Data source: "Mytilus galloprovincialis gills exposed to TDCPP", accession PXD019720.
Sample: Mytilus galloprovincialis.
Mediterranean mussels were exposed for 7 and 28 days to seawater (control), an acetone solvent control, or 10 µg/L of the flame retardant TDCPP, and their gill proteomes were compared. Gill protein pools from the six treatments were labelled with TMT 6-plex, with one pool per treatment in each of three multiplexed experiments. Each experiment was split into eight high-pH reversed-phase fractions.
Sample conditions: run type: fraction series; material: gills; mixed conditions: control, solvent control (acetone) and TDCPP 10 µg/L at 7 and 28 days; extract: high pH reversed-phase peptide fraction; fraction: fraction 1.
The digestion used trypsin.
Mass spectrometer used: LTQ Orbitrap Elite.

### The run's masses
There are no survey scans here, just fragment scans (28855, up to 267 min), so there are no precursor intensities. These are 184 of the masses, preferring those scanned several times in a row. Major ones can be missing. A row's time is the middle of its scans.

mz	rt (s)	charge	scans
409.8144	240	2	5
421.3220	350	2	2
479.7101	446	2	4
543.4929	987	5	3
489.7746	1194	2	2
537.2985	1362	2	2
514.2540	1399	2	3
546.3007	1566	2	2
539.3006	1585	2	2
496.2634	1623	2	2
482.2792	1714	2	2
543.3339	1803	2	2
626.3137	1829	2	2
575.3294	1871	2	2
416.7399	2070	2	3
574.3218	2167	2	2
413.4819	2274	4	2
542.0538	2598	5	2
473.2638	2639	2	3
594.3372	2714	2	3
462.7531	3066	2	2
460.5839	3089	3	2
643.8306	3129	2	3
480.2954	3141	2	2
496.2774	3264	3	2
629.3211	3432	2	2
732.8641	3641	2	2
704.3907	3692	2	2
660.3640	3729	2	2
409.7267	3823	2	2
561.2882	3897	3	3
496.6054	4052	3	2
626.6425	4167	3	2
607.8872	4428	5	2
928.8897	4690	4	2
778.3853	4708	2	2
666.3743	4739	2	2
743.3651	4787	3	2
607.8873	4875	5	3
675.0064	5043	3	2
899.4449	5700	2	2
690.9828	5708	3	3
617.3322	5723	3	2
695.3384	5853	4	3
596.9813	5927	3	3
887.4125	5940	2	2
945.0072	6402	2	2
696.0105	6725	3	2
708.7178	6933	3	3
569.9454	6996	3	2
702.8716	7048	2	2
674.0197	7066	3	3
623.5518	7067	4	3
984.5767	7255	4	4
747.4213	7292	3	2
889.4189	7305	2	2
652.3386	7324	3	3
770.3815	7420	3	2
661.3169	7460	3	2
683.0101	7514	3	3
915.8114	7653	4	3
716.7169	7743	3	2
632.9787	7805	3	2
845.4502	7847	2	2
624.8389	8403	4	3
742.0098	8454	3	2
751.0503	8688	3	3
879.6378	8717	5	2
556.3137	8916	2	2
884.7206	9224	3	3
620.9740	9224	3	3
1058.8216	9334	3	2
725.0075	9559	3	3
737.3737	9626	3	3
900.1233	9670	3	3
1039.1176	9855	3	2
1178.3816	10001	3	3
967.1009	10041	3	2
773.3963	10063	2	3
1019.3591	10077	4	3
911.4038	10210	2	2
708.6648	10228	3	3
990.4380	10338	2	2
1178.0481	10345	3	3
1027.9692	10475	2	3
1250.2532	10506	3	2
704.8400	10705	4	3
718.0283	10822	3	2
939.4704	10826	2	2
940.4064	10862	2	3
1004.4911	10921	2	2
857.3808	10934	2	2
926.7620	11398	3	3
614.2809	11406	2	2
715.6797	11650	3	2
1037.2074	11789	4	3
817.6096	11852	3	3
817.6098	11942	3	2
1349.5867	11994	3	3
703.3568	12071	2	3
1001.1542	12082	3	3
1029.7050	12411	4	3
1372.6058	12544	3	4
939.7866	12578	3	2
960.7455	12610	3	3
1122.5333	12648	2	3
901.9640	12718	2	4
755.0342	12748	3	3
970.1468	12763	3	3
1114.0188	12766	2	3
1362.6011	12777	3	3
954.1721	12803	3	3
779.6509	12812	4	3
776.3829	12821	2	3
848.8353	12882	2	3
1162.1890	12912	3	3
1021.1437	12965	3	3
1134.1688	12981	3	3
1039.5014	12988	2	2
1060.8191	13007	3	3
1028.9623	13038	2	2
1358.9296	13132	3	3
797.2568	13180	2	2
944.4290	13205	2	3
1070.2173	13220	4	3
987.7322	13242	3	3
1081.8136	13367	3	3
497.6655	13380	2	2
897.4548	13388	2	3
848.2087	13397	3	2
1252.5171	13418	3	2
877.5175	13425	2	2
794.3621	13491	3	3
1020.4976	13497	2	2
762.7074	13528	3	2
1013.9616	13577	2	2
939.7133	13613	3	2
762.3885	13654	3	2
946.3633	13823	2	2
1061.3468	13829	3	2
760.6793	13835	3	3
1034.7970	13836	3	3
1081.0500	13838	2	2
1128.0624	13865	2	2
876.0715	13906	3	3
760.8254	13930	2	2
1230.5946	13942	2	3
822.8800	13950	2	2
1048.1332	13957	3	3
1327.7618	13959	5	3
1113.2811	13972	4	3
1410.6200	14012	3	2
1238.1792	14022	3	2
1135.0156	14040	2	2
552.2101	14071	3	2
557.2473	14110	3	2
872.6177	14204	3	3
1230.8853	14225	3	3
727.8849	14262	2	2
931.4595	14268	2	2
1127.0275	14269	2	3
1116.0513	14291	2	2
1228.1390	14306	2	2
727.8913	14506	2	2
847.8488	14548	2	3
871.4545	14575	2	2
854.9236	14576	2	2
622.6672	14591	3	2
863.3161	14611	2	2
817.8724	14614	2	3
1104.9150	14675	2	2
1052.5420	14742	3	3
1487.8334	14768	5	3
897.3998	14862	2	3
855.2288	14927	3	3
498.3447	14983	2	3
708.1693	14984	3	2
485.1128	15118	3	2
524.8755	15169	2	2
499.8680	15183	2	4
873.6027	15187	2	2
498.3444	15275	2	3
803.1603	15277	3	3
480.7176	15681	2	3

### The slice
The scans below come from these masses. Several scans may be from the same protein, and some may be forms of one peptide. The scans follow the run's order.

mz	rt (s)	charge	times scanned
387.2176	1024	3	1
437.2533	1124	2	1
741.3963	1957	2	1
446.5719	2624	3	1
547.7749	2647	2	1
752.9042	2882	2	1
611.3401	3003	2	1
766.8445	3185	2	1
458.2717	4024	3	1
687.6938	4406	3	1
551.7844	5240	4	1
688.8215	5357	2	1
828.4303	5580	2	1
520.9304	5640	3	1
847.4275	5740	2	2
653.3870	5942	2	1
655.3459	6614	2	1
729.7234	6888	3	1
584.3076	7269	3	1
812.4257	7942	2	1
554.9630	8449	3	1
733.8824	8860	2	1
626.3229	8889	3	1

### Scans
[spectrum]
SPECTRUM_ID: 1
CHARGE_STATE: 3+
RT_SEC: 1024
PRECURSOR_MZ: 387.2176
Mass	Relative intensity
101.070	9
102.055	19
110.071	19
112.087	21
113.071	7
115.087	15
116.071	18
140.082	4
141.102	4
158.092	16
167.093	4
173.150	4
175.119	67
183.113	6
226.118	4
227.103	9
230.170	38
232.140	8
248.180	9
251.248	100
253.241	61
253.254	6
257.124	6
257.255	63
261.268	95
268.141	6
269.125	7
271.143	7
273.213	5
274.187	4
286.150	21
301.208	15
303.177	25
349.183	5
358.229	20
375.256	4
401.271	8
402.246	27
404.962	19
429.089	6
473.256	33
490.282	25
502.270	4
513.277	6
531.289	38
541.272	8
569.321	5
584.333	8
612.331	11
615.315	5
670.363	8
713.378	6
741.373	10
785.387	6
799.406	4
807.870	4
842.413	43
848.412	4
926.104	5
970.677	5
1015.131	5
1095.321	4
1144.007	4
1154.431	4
Putative peptide: [TMT6plex]-AGDREVQR
Confidence: firm, 99%
Protein: 26S proteasome regulatory subunit T5 (MGAL_10B045249, A0A8B6BI87)
Explained peaks:
175.119,y1 +R
303.177,y2 +Q
402.246,y3 +V
531.289,y4 +E
301.208,b1 +[TMT6plex]-A
358.229,b2 +G
473.256,b3 +D
158.092,y1-NH3
286.150,y2-NH3
513.277,y4-H2O
670.363,y5-NH3
785.387,y6-NH3
842.413,y7-NH3
612.331,b4-NH3
741.373,b5-NH3
273.213,a1
101.070,immonium Q
102.055,immonium E
112.087,immonium R-NH3
230.170,tag ion

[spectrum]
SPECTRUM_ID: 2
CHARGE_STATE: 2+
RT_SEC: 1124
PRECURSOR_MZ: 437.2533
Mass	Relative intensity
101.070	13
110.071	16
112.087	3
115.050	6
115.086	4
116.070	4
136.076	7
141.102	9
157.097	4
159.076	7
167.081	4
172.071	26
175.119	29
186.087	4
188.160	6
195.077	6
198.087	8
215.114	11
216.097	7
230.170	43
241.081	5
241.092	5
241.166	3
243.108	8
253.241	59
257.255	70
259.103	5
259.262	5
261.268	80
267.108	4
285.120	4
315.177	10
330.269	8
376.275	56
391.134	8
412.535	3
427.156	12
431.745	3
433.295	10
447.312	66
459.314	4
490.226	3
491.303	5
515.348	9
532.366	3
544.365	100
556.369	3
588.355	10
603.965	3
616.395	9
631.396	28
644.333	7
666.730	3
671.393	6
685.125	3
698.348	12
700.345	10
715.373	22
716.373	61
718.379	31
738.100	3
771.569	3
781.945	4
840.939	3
Putative peptide: GGGASPAK[TMT6plex]
Confidence: firm, 99%
Protein: High mobility group protein B1 (MGAL_10B077304, A0A8B6H1K1)
Explained peaks:
376.275,y1 +K[TMT6plex]
447.312,y2 +A
544.365,y3 +P
631.396,y4 +S
115.050,b2 +GG
172.071,b3 +G
243.108,b4 +A
215.114,a4
186.087,internal GGA
198.087,internal GAS-H2O
216.097,internal GAS
230.170,tag ion

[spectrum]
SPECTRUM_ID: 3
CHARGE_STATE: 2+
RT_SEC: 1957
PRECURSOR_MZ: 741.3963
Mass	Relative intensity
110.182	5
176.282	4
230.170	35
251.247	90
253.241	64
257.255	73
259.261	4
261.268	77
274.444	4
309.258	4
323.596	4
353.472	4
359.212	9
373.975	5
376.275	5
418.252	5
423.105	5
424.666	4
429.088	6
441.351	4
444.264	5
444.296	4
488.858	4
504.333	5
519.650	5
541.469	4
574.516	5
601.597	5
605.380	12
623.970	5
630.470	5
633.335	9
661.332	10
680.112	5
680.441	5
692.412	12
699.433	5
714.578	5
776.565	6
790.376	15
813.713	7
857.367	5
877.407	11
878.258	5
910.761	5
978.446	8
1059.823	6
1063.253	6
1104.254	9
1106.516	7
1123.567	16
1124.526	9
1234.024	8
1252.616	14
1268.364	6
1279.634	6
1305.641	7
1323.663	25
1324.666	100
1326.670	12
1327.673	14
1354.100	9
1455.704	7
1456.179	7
Putative peptide: [TMT6plex]-ESSQESTQK[TMT6plex]
Confidence: good, 90%
Protein: glutamate synthase (ferredoxin) (MGAL_10B086331, A0A8B6E3G0)
Explained peaks:
376.275,y1 +K[TMT6plex]
504.333,y2 +Q
605.380,y3 +T
692.412,y4 +S
1123.567,y8
359.212,b1 +[TMT6plex]-E
661.332,b4 +SSQ
790.376,b5 +E
877.407,b6 +S
978.446,b7 +T
1106.516,b8 +Q
418.252,a2
633.335,a4
230.170,tag ion

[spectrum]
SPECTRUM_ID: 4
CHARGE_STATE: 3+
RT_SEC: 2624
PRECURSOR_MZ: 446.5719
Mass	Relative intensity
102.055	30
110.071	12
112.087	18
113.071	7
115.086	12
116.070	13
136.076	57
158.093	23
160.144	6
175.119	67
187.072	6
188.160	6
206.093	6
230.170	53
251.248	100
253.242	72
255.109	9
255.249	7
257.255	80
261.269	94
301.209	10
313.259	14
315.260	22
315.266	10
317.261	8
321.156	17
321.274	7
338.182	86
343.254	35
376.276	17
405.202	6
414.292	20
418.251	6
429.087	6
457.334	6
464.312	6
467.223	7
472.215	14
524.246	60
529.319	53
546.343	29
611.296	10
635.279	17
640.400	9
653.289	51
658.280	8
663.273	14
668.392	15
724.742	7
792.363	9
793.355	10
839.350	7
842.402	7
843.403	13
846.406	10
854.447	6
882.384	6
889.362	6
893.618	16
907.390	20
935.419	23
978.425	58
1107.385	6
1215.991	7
Putative peptide: [TMT6plex]-IADREGEYR
Confidence: firm, 99%
Protein: Splicing factor 3B subunit 1 (MGAL_10B092349B, A0A8B6BL43)
Explained peaks:
175.119,y1 +R
338.182,y2 +Y
467.223,y3 +E
524.246,y4 +G
653.289,y5 +E
405.202,y6^2+ +R
343.254,b1 +[TMT6plex]-I
414.292,b2 +A
529.319,b3 +D
158.093,y1-NH3
321.156,y2-NH3
635.279,y5-H2O
792.363,y6-NH3
907.390,y7-NH3
978.425,y8-NH3
668.392,b4-NH3
315.260,a1
187.072,internal AD
472.215,internal ADRE
102.055,immonium E
112.087,immonium R-NH3
136.076,immonium Y
230.170,tag ion

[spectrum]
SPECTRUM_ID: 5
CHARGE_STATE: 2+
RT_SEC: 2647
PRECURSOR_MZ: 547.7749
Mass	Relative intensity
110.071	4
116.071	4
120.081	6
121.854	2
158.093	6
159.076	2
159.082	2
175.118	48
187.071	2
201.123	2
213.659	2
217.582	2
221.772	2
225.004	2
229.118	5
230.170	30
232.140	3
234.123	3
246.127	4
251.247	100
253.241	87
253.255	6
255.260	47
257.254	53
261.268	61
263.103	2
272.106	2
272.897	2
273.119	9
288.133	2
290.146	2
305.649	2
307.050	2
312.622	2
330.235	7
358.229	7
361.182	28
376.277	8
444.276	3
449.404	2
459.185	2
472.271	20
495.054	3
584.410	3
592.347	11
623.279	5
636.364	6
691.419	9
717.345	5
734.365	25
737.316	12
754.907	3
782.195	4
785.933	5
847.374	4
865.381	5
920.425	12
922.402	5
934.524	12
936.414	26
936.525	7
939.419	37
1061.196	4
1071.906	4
Putative peptide: [TMT6plex]-QNFDADR
Confidence: good, 95%
Protein: Apolipoprotein D (MGAL_10B054425, A0A8B6EI55)
Explained peaks:
175.118,y1 +R
290.146,y2 +D
361.182,y3 +A
623.279,y5 +FD
737.316,y6 +N
358.229,b1 +[TMT6plex]-Q
472.271,b2 +N
734.365,b4 +FD
920.425,b6 +AD
158.093,y1-NH3
273.119,y2-NH3
459.185,y4-NH3
717.345,b4-NH3
330.235,a1
444.276,a2
120.081,immonium F
230.170,tag ion

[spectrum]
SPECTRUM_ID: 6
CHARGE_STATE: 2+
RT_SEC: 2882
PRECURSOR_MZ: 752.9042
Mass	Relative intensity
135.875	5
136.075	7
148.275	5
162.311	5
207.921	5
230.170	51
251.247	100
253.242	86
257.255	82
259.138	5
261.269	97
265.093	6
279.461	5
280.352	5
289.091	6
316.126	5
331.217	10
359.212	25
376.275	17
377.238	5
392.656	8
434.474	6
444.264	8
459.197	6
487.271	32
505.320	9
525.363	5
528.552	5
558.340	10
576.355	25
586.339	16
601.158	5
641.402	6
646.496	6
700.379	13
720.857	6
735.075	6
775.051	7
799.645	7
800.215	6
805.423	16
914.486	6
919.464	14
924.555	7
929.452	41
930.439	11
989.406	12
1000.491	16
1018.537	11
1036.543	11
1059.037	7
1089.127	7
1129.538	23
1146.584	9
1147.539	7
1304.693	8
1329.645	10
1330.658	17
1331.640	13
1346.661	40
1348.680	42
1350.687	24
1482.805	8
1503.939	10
Putative peptide: [TMT6plex]-EQVNNDAEK[TMT6plex]
Confidence: firm, 99%
Protein: TNF receptor-associated factor 2 (MGAL_10B080022, A0A8B6E7Q3)
Explained peaks:
376.275,y1 +K[TMT6plex]
505.320,y2 +E
576.355,y3 +A
805.423,y5 +ND
919.464,y6 +N
1018.537,y7 +V
1146.584,y8 +Q
359.212,b1 +[TMT6plex]-E
487.271,b2 +Q
586.339,b3 +V
700.379,b4 +N
929.452,b6 +ND
1000.491,b7 +A
1129.538,b8 +E
331.217,a1
558.340,a3
230.170,tag ion

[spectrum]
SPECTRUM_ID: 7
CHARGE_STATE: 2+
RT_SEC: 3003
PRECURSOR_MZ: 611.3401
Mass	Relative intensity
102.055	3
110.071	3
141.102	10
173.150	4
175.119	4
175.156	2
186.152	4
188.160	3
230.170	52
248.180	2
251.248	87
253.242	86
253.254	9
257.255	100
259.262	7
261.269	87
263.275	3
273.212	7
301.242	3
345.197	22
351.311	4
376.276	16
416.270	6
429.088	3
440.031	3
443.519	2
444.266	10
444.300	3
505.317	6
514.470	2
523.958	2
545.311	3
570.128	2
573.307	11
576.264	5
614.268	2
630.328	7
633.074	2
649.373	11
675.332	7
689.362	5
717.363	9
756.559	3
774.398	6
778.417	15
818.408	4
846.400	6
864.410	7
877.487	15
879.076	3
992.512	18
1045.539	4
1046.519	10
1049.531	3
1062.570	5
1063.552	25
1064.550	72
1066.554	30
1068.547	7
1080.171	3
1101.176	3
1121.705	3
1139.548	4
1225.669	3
Putative peptide: [TMT6plex]-DVEGSEK[TMT6plex]
Confidence: firm, 99%
Protein: Glutamate synthase (NADPH/NADH) (MGAL_10B036620, A0A8B6CAD4)
Explained peaks:
376.276,y1 +K[TMT6plex]
505.317,y2 +E
649.373,y4 +GS
778.417,y5 +E
877.487,y6 +V
345.197,b1 +[TMT6plex]-D
444.266,b2 +V
573.307,b3 +E
630.328,b4 +G
717.363,b5 +S
846.400,b6 +E
416.270,a2
545.311,a3
818.408,a6
102.055,immonium E
230.170,tag ion

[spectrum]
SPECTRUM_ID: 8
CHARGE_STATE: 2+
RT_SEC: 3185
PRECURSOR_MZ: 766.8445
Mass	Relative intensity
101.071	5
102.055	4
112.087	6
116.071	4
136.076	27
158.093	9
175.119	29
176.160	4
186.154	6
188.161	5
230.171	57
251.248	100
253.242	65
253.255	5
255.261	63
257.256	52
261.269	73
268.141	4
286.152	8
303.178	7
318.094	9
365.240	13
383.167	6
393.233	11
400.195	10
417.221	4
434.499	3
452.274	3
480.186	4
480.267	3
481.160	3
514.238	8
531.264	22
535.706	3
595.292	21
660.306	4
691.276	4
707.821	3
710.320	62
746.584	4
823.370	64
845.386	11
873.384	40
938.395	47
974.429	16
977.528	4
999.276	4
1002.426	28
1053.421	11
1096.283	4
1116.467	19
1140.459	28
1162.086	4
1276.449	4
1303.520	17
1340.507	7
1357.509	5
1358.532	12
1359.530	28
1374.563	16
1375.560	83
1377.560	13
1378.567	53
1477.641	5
Putative peptide: [TMT6plex]-YSDDYENNQR
Confidence: firm, 99%
Protein: Mitochondria-eating protein (MGAL_10B062351, A0A8B6E895)
Explained peaks:
175.119,y1 +R
303.178,y2 +Q
417.221,y3 +N
531.264,y4 +N
660.306,y5 +E
823.370,y6 +Y
938.395,y7 +D
1053.421,y8 +D
1140.459,y9 +S
393.233,b1 +[TMT6plex]-Y
480.267,b2 +S
595.292,b3 +D
710.320,b4 +D
873.384,b5 +Y
1002.426,b6 +E
1116.467,b7 +N
158.093,y1-NH3
286.152,y2-NH3
400.195,y3-NH3
514.238,y4-NH3
365.240,a1
452.274,a2
845.386,a5
974.429,a6
318.094,internal SDD
481.160,internal SDDY
101.071,immonium Q
102.055,immonium E
112.087,immonium R-NH3
136.076,immonium Y
230.171,tag ion

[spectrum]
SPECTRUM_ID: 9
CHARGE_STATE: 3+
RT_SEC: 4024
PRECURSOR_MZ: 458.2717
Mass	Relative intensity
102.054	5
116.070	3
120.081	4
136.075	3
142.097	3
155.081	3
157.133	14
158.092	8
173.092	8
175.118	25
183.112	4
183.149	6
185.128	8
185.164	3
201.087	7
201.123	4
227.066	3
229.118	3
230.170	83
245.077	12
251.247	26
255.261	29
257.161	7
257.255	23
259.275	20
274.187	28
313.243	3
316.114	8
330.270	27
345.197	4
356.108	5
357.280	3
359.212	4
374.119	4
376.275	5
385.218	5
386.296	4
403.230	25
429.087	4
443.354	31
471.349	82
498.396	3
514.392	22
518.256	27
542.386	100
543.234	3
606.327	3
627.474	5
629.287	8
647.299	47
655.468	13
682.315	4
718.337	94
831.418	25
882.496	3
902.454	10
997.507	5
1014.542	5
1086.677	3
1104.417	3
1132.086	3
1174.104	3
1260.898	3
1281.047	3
Putative peptide: K[TMT6plex]LALAEDEVR
Confidence: firm, 99%
Protein: Mitochondria-eating protein (MGAL_10B062351, A0A8B6E895)
Explained peaks:
175.118,y1 +R
274.187,y2 +V
403.230,y3 +E
518.256,y4 +D
647.299,y5 +E
718.337,y6 +A
831.418,y7 +L
902.454,y8 +A
471.349,b2 +K[TMT6plex]L
542.386,b3 +A
655.468,b4 +L
158.092,y1-NH3
257.161,y2-NH3
385.218,y3-H2O
629.287,y5-H2O
330.270,a1
443.354,a2
514.392,a3
627.474,a4
157.133,internal LA-CO
173.092,internal AE-CO
185.128,internal LA
201.087,internal AE
201.123,internal EV-CO
227.066,internal ED-H2O
229.118,internal EV
245.077,internal ED
316.114,internal AED
356.108,internal EDE-H2O
374.119,internal EDE
102.054,immonium E
230.170,tag ion

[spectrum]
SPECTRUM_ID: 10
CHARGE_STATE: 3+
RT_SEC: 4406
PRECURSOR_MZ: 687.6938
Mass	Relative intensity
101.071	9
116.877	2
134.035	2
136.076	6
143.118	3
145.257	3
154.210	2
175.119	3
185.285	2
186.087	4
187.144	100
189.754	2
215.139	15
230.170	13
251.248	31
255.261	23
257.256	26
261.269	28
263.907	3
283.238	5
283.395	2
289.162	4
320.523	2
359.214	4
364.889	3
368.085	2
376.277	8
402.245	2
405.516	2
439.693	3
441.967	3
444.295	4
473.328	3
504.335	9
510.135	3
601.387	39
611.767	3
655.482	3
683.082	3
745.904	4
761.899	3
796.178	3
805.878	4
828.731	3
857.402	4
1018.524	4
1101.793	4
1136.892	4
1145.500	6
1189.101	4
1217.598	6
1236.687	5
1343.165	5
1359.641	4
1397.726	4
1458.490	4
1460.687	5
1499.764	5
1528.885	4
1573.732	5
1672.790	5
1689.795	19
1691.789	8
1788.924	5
Putative peptide: TIANTDLDRETETPQK[TMT6plex]
Confidence: fair, 70%
Alternative assignments: something else (speculative, 30%)
Protein: Uncharacterized protein (MGAL_10B035596, A0A8B6G9Y3), if the peptide is right
Explained peaks:
376.277,y1 +K[TMT6plex]
504.335,y2 +Q
601.387,y3 +P
215.139,b2 +TI
1359.641,b12
1460.687,b13 +T
187.144,a2
101.071,immonium Q
230.170,tag ion

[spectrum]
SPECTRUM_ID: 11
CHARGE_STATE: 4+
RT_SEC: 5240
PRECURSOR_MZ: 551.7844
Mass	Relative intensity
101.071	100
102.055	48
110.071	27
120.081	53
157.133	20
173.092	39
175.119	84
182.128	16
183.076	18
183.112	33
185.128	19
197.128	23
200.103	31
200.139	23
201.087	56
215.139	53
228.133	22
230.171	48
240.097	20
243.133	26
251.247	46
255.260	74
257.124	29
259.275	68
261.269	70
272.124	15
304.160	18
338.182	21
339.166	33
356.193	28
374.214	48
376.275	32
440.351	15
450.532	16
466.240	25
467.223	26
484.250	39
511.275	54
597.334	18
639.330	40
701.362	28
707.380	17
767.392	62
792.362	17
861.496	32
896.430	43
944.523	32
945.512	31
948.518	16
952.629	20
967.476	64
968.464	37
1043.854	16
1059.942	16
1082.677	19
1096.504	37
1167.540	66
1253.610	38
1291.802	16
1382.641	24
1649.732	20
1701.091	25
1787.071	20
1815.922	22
Putative peptide: QVQQLQAQLAEAEQQHAQR
Confidence: firm, 99%
Protein: Rootletin (MGAL_10B045041, A0A8B6DSH5)
Explained peaks:
175.119,y1 +R
374.214,y3 +AQ
511.275,y4 +H
639.330,y5 +Q
767.392,y6 +Q
896.430,y7 +E
967.476,y8 +A
1096.504,y9 +E
1167.540,y10 +A
228.133,b2 +QV
356.193,b3 +Q
484.250,b4 +Q
597.334,b5 +L
338.182,b3-H2O
339.166,b3-NH3
466.240,b4-H2O
467.223,b4-NH3
707.380,b6-H2O
101.071,a1
200.139,a2
157.133,internal LA-CO
173.092,internal AE-CO
183.076,internal AE-H2O
185.128,internal LA
200.103,internal QA
201.087,internal AE
257.124,internal QQ
272.124,internal AEA
102.055,immonium E
110.071,immonium H

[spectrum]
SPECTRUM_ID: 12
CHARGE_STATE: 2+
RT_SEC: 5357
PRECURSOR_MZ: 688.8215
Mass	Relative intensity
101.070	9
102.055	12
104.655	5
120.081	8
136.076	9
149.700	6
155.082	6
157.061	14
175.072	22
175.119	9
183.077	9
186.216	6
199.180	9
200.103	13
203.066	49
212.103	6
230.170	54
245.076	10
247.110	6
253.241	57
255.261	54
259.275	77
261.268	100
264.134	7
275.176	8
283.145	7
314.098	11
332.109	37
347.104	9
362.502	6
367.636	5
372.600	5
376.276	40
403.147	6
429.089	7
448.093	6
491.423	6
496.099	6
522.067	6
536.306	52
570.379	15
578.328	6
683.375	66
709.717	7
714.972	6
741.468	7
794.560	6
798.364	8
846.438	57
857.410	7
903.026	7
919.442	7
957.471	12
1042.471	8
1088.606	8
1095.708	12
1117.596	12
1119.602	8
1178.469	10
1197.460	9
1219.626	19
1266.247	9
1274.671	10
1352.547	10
Putative peptide: SDEAQYFC[Carbamidomethyl]K[TMT6plex]
Confidence: firm, 99%
Protein: Heparan sulfate proteoglycan 2 (Perlecan) (MGAL_10B011369, A0A8B6D4G6)
Explained peaks:
376.276,y1 +K[TMT6plex]
536.306,y2 +C[Carbamidomethyl]
683.375,y3 +F
846.438,y4 +Y
203.066,b2 +SD
332.109,b3 +E
403.147,b4 +A
957.471,y5-NH3
314.098,b3-H2O
175.072,a2
101.070,immonium Q
102.055,immonium E
120.081,immonium F
136.076,immonium Y
230.170,tag ion

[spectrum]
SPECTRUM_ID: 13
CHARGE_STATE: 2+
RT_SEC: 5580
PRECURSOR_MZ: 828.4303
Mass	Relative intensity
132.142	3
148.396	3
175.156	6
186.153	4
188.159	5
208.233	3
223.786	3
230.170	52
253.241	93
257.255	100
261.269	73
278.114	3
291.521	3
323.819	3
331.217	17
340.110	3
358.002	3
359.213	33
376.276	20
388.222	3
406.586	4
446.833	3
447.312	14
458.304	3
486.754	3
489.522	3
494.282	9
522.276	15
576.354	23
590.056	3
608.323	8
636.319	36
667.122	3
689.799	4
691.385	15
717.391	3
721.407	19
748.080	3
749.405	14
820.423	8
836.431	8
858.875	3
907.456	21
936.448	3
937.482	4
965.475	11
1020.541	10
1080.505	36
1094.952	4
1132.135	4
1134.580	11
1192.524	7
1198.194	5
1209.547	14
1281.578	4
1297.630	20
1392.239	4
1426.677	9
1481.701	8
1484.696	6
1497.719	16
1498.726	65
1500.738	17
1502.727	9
Putative peptide: [TMT6plex]-EYNLSEDEAK[TMT6plex]
Confidence: firm, 99%
Protein: EF-hand domain-containing protein (MGAL_10B006061, A0A8B6FWZ8)
Explained peaks:
376.276,y1 +K[TMT6plex]
447.312,y2 +A
576.354,y3 +E
691.385,y4 +D
820.423,y5 +E
907.456,y6 +S
1020.541,y7 +L
1134.580,y8 +N
359.213,b1 +[TMT6plex]-E
522.276,b2 +Y
636.319,b3 +N
749.405,b4 +L
836.431,b5 +S
965.475,b6 +E
1080.505,b7 +D
1209.547,b8 +E
1192.524,b8-NH3
331.217,a1
494.282,a2
608.323,a3
721.407,a4
937.482,a6
230.170,tag ion

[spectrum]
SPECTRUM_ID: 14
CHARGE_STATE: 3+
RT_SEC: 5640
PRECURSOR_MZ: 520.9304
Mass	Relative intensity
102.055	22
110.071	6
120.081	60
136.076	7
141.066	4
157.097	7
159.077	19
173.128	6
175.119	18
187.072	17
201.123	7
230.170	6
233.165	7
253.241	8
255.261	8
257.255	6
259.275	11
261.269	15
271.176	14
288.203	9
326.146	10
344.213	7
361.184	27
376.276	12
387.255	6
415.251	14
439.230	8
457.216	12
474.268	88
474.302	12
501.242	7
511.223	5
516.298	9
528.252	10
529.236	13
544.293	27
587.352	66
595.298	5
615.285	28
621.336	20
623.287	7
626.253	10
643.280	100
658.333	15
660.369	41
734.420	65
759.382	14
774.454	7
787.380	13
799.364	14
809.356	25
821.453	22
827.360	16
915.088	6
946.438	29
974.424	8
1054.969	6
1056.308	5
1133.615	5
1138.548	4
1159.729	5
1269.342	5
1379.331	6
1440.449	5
Putative peptide: DAGRENPSFIGERL
Confidence: firm, 99%
Protein: Transporter (MGAL_10B032290, A0A8B6HK91)
Explained peaks:
288.203,y2 +RL
474.268,y4 +GE
587.352,y5 +I
734.420,y6 +F
821.453,y7 +S
187.072,b2 +DA
529.236,b5 +GRE
643.280,b6 +N
827.360,b8 +PS
974.424,b9 +F
271.176,y2-NH3
511.223,b5-H2O
626.253,b6-NH3
809.356,b8-H2O
159.077,a2
501.242,a5
615.285,a6
799.364,a8
946.438,a9
457.216,internal GREN
102.055,immonium E
120.081,immonium F

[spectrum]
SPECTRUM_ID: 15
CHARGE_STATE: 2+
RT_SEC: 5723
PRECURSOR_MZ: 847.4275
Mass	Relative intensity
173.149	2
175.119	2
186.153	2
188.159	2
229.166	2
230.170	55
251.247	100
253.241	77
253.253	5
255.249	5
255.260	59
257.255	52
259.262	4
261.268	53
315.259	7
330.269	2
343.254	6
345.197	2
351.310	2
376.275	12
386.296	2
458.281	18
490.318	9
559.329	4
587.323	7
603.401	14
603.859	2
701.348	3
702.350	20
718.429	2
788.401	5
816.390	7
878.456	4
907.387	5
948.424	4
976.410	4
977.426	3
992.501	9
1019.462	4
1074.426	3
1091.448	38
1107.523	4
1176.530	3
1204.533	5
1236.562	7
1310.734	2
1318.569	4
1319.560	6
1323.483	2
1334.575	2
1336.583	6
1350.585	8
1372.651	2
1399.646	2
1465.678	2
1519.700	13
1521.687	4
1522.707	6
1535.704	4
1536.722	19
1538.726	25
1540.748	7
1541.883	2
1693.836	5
Putative peptide: [TMT6plex]-LDEDNC[Carbamidomethyl]DLNK[TMT6plex]
Confidence: firm, 99%
Protein: Rootletin (MGAL_10B045041, A0A8B6DSH5)
Explained peaks:
376.275,y1 +K[TMT6plex]
490.318,y2 +N
603.401,y3 +L
718.429,y4 +D
878.456,y5 +C[Carbamidomethyl]
992.501,y6 +N
1107.523,y7 +D
1236.562,y8 +E
343.254,b1 +[TMT6plex]-L
458.281,b2 +D
587.323,b3 +E
702.350,b4 +D
816.390,b5 +N
1091.448,b7 +C[Carbamidomethyl]D
1204.533,b8 +L
1318.569,b9 +N
1334.575,y9-NH3
1074.426,b7-NH3
315.259,a1
559.329,a3
788.401,a5
1693.836,p
230.170,tag ion

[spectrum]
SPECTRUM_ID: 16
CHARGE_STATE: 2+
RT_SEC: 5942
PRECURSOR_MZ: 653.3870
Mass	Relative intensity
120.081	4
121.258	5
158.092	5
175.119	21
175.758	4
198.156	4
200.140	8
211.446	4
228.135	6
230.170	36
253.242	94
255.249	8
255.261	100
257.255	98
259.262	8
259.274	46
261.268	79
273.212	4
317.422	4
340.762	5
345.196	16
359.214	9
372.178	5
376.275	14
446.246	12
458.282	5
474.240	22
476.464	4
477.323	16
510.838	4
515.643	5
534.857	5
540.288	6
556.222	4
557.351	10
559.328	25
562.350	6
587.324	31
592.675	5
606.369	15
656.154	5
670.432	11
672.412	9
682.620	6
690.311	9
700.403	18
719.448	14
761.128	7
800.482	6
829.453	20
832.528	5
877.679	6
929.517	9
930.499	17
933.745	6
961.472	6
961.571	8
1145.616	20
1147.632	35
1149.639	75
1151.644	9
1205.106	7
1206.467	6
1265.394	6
Putative peptide: [TMT6plex]-DELIETK[TMT6plex]
Confidence: firm, 98%
Protein: Mitochondria-eating protein (MGAL_10B062351, A0A8B6E895)
Explained peaks:
376.275,y1 +K[TMT6plex]
477.323,y2 +T
606.369,y3 +E
719.448,y4 +I
832.528,y5 +L
961.571,y6 +E
345.196,b1 +[TMT6plex]-D
474.240,b2 +E
587.324,b3 +L
700.403,b4 +I
829.453,b5 +E
930.499,b6 +T
446.246,a2
559.328,a3
672.412,a4
230.170,tag ion

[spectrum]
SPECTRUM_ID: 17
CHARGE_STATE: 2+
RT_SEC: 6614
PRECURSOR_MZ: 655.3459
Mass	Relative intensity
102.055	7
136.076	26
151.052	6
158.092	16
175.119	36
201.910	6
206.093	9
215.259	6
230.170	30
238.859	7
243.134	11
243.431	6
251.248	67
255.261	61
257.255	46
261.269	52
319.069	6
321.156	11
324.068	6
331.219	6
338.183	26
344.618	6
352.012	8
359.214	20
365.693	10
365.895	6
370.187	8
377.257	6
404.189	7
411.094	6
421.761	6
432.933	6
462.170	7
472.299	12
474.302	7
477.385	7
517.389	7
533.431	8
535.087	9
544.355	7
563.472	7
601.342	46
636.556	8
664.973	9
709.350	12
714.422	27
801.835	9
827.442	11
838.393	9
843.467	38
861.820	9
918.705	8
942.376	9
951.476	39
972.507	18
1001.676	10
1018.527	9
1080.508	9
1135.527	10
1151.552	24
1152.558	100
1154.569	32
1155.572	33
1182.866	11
Putative peptide: [TMT6plex]-ELELEEYR
Confidence: firm, 99%
Protein: MAP7 domain-containing protein 1 (MGAL_10B071997, A0A8B6D1L3)
Explained peaks:
175.119,y1 +R
338.183,y2 +Y
709.350,y5 +LEE
838.393,y6 +E
951.476,y7 +L
359.214,b1 +[TMT6plex]-E
472.299,b2 +L
601.342,b3 +E
714.422,b4 +L
843.467,b5 +E
972.507,b6 +E
158.092,y1-NH3
321.156,y2-NH3
331.219,a1
102.055,immonium E
136.076,immonium Y
230.170,tag ion

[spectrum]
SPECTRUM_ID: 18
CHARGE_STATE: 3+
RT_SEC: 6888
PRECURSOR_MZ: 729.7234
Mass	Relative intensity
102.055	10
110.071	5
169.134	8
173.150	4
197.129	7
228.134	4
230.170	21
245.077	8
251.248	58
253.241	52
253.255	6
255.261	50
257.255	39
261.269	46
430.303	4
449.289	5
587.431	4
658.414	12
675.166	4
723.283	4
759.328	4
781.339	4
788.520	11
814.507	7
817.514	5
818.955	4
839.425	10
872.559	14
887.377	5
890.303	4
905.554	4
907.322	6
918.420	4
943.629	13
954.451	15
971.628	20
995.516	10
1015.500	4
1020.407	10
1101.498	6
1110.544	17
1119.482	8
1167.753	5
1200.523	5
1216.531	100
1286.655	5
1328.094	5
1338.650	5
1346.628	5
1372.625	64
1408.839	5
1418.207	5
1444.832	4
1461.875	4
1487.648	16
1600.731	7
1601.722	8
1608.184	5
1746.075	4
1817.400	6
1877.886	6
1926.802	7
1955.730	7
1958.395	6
Putative peptide: [TMT6plex]-K[TMT6plex]LDGVPVIREEDDED
Confidence: firm, 99%
Protein: Dynein axonemal light chain 1 (MGAL_10B006083, A0A8B6GI86)
Explained peaks:
907.322,y7
1020.407,y8 +I
1119.482,y9 +V
1216.531,y10 +P
1372.625,y12 +GV
1487.648,y13 +D
1600.731,y14 +L
587.431,b1 +[TMT6plex]-K[TMT6plex]
872.559,b4 +LDG
971.628,b5 +V
1167.753,b7 +PV
245.077,y2-H2O
890.303,y7-NH3
943.629,a5
102.055,immonium E
230.170,tag ion
1601.722,y14 isotope

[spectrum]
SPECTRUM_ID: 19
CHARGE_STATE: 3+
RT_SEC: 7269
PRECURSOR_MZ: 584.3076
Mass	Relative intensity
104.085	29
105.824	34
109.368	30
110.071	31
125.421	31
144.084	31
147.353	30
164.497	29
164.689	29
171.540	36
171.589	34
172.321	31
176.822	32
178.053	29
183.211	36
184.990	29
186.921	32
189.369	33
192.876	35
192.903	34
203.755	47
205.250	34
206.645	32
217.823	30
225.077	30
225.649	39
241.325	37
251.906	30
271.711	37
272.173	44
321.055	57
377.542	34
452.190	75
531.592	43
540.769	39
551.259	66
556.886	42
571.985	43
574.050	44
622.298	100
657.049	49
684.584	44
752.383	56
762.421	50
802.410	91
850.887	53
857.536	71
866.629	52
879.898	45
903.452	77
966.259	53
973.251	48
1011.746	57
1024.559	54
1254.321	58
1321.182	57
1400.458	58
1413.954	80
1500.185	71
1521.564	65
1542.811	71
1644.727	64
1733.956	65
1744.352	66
Putative peptide: HDQAVALLTGVDNEIR
Confidence: fair, 75%
Alternative assignments: something else (speculative, 25%)
Protein: Protein scribble (MGAL_10B085492, A0A8B6F0T3), if the peptide is right
Explained peaks:
802.410,y7
903.452,y8 +T
452.190,b4
551.259,b5 +V
622.298,b6 +A
110.071,immonium H

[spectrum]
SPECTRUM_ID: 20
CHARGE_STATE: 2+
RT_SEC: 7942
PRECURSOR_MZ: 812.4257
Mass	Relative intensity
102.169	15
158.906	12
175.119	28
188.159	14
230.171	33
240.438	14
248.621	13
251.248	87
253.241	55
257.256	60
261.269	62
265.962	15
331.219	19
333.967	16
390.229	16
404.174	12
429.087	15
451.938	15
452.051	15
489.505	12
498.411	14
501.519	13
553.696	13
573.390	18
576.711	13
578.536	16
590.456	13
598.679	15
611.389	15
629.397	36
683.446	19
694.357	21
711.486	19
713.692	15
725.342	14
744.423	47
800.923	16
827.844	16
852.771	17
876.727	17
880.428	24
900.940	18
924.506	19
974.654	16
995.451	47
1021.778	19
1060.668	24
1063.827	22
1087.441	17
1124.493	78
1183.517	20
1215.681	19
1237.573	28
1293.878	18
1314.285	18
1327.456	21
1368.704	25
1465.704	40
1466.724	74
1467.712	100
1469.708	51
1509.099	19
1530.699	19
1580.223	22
Putative peptide: [TMT6plex]-TFSEADDEIVLR
Confidence: good, 90%
Protein: Transglutaminase 1 (MGAL_10B077391, A0A8B6DTN3)
Explained peaks:
175.119,y1 +R
629.397,y5
744.423,y6 +D
331.219,b1 +[TMT6plex]-T
694.357,b4 +FSE
880.428,b6 +AD
995.451,b7 +D
1124.493,b8 +E
1237.573,b9 +I
611.389,y5-H2O
230.171,tag ion

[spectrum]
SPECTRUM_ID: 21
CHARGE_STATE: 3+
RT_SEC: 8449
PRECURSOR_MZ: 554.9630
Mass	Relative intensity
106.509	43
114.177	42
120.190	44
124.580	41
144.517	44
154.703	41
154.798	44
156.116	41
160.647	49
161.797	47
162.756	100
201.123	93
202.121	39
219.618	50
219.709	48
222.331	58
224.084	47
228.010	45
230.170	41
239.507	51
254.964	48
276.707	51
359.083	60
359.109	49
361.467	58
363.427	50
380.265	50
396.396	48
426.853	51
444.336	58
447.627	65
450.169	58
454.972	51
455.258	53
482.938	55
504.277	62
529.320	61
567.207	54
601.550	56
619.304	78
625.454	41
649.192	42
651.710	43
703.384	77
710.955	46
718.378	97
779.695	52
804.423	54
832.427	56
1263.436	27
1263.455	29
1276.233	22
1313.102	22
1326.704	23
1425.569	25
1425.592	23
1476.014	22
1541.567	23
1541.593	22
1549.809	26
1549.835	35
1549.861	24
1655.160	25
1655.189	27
Putative peptide: [TMT6plex]-EGISSEIVDLESR
Confidence: good, 85%
Alternative assignments: something else (speculative, 15%)
Protein: B box-type domain-containing protein (MGAL_10B070757, A0A8B6FTZ3)
Explained peaks:
504.277,y4
619.304,y5 +D
718.378,y6 +V
529.320,b3 +[TMT6plex]-EGI
703.384,b5 +SS
832.427,b6 +E
230.170,tag ion

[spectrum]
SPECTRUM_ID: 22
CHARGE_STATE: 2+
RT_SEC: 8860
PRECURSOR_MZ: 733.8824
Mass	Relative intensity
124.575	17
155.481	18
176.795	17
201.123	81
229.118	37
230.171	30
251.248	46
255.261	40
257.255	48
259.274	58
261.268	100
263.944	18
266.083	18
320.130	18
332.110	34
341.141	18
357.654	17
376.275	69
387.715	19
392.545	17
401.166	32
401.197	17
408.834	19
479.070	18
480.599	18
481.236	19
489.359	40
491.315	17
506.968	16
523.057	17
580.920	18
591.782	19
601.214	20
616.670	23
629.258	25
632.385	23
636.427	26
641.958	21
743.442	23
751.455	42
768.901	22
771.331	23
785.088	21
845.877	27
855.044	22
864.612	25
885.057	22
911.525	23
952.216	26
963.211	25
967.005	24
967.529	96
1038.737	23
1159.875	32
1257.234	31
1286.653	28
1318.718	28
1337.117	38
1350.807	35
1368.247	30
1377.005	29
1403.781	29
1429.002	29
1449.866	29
Putative peptide: DLDGVSEDFIK[TMT6plex]
Confidence: firm, 99%
Protein: Patched 1 (MGAL_10B005736, A0A8B6DY98)
Explained peaks:
376.275,y1 +K[TMT6plex]
489.359,y2 +I
636.427,y3 +F
751.455,y4 +D
967.529,y6 +SE
229.118,b2 +DL
401.166,b4 +DG
201.123,a2
332.110,internal SED
230.171,tag ion

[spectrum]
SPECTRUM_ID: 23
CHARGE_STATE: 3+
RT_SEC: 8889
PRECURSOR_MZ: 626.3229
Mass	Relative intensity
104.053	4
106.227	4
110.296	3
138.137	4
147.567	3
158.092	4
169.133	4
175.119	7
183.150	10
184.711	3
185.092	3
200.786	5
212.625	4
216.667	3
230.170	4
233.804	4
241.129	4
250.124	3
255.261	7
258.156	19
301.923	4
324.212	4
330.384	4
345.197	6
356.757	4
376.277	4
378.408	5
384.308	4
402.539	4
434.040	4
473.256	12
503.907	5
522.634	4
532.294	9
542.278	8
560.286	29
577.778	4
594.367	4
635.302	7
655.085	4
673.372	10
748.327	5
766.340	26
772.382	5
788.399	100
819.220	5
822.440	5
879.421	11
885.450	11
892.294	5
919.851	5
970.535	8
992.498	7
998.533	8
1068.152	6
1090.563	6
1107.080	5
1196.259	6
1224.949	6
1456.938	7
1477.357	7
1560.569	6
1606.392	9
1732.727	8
Putative peptide: [TMT6plex]-DQSLDPLIMETETR
Confidence: firm, 99%
Protein: Rootletin (MGAL_10B045041, A0A8B6DSH5)
Explained peaks:
175.119,y1 +R
635.302,y5
766.340,y6 +M
879.421,y7 +I
992.498,y8 +L
345.197,b1 +[TMT6plex]-D
473.256,b2 +Q
560.286,b3 +S
673.372,b4 +L
788.399,b5 +D
885.450,b6 +P
998.533,b7 +L
158.092,y1-NH3
258.156,y2-H2O
748.327,y6-H2O
542.278,b3-H2O
532.294,a3
970.535,a7
104.053,immonium M
230.170,tag ion

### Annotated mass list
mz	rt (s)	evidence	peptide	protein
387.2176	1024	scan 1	[TMT6plex]-AGDREVQR	26S proteasome regulatory subunit T5 (A0A8B6BI87)
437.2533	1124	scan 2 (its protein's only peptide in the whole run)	GGGASPAK[TMT6plex]	High mobility group protein B1 (A0A8B6H1K1) (rests on one peptide)
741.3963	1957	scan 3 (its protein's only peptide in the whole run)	[TMT6plex]-ESSQESTQK[TMT6plex]	glutamate synthase (ferredoxin) (A0A8B6E3G0) (rests on one peptide)
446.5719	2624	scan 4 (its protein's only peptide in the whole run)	[TMT6plex]-IADREGEYR	Splicing factor 3B subunit 1 (A0A8B6BL43) (rests on one peptide)
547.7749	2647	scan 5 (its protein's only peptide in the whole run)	[TMT6plex]-QNFDADR	Apolipoprotein D (A0A8B6EI55) (rests on one peptide)
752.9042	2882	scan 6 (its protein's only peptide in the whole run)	[TMT6plex]-EQVNNDAEK[TMT6plex]	TNF receptor-associated factor 2 (A0A8B6E7Q3) (rests on one peptide)
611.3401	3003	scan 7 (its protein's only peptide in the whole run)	[TMT6plex]-DVEGSEK[TMT6plex]	Glutamate synthase (NADPH/NADH) (A0A8B6CAD4) (rests on one peptide)
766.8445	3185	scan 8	[TMT6plex]-YSDDYENNQR	Mitochondria-eating protein (A0A8B6E895)
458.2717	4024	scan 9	K[TMT6plex]LALAEDEVR	Mitochondria-eating protein (A0A8B6E895)
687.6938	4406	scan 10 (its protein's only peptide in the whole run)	TIANTDLDRETETPQK[TMT6plex] (uncertain)	Uncharacterized protein (A0A8B6G9Y3), if the peptide is right (rests on one peptide)
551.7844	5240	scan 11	QVQQLQAQLAEAEQQHAQR	Rootletin (A0A8B6DSH5)
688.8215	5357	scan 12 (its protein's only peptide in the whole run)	SDEAQYFC[Carbamidomethyl]K[TMT6plex]	Heparan sulfate proteoglycan 2 (Perlecan) (A0A8B6D4G6) (rests on one peptide)
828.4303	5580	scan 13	[TMT6plex]-EYNLSEDEAK[TMT6plex]	EF-hand domain-containing protein (A0A8B6FWZ8)
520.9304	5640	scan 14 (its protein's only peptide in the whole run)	DAGRENPSFIGERL	Transporter (A0A8B6HK91) (rests on one peptide)
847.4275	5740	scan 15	[TMT6plex]-LDEDNC[Carbamidomethyl]DLNK[TMT6plex]	Rootletin (A0A8B6DSH5)
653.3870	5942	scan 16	[TMT6plex]-DELIETK[TMT6plex]	Mitochondria-eating protein (A0A8B6E895)
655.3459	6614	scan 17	[TMT6plex]-ELELEEYR	MAP7 domain-containing protein 1 (A0A8B6D1L3)
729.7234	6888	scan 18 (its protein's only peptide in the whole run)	[TMT6plex]-K[TMT6plex]LDGVPVIREEDDED	Dynein axonemal light chain 1 (A0A8B6GI86) (rests on one peptide)
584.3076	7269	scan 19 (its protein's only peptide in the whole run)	HDQAVALLTGVDNEIR (uncertain)	Protein scribble (A0A8B6F0T3), if the peptide is right (rests on one peptide)
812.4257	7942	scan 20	[TMT6plex]-TFSEADDEIVLR	Transglutaminase 1 (A0A8B6DTN3)
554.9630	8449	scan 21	[TMT6plex]-EGISSEIVDLESR	B box-type domain-containing protein (A0A8B6FTZ3)
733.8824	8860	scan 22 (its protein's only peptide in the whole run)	DLDGVSEDFIK[TMT6plex]	Patched 1 (A0A8B6DY98) (rests on one peptide)
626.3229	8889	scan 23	[TMT6plex]-DQSLDPLIMETETR	Rootletin (A0A8B6DSH5)

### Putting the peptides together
- Scans 8, 9 and 16: 3 peptides of Mitochondria-eating protein (MGAL_10B062351, A0A8B6E895). These scans cover residues 142-148, 175-184 and 343-352 of its 810 residues.
- Scans 11, 15 and 23: 3 peptides of Rootletin (MGAL_10B045041, A0A8B6DSH5). These scans cover residues 13-41 and 134-147 of its 201 residues.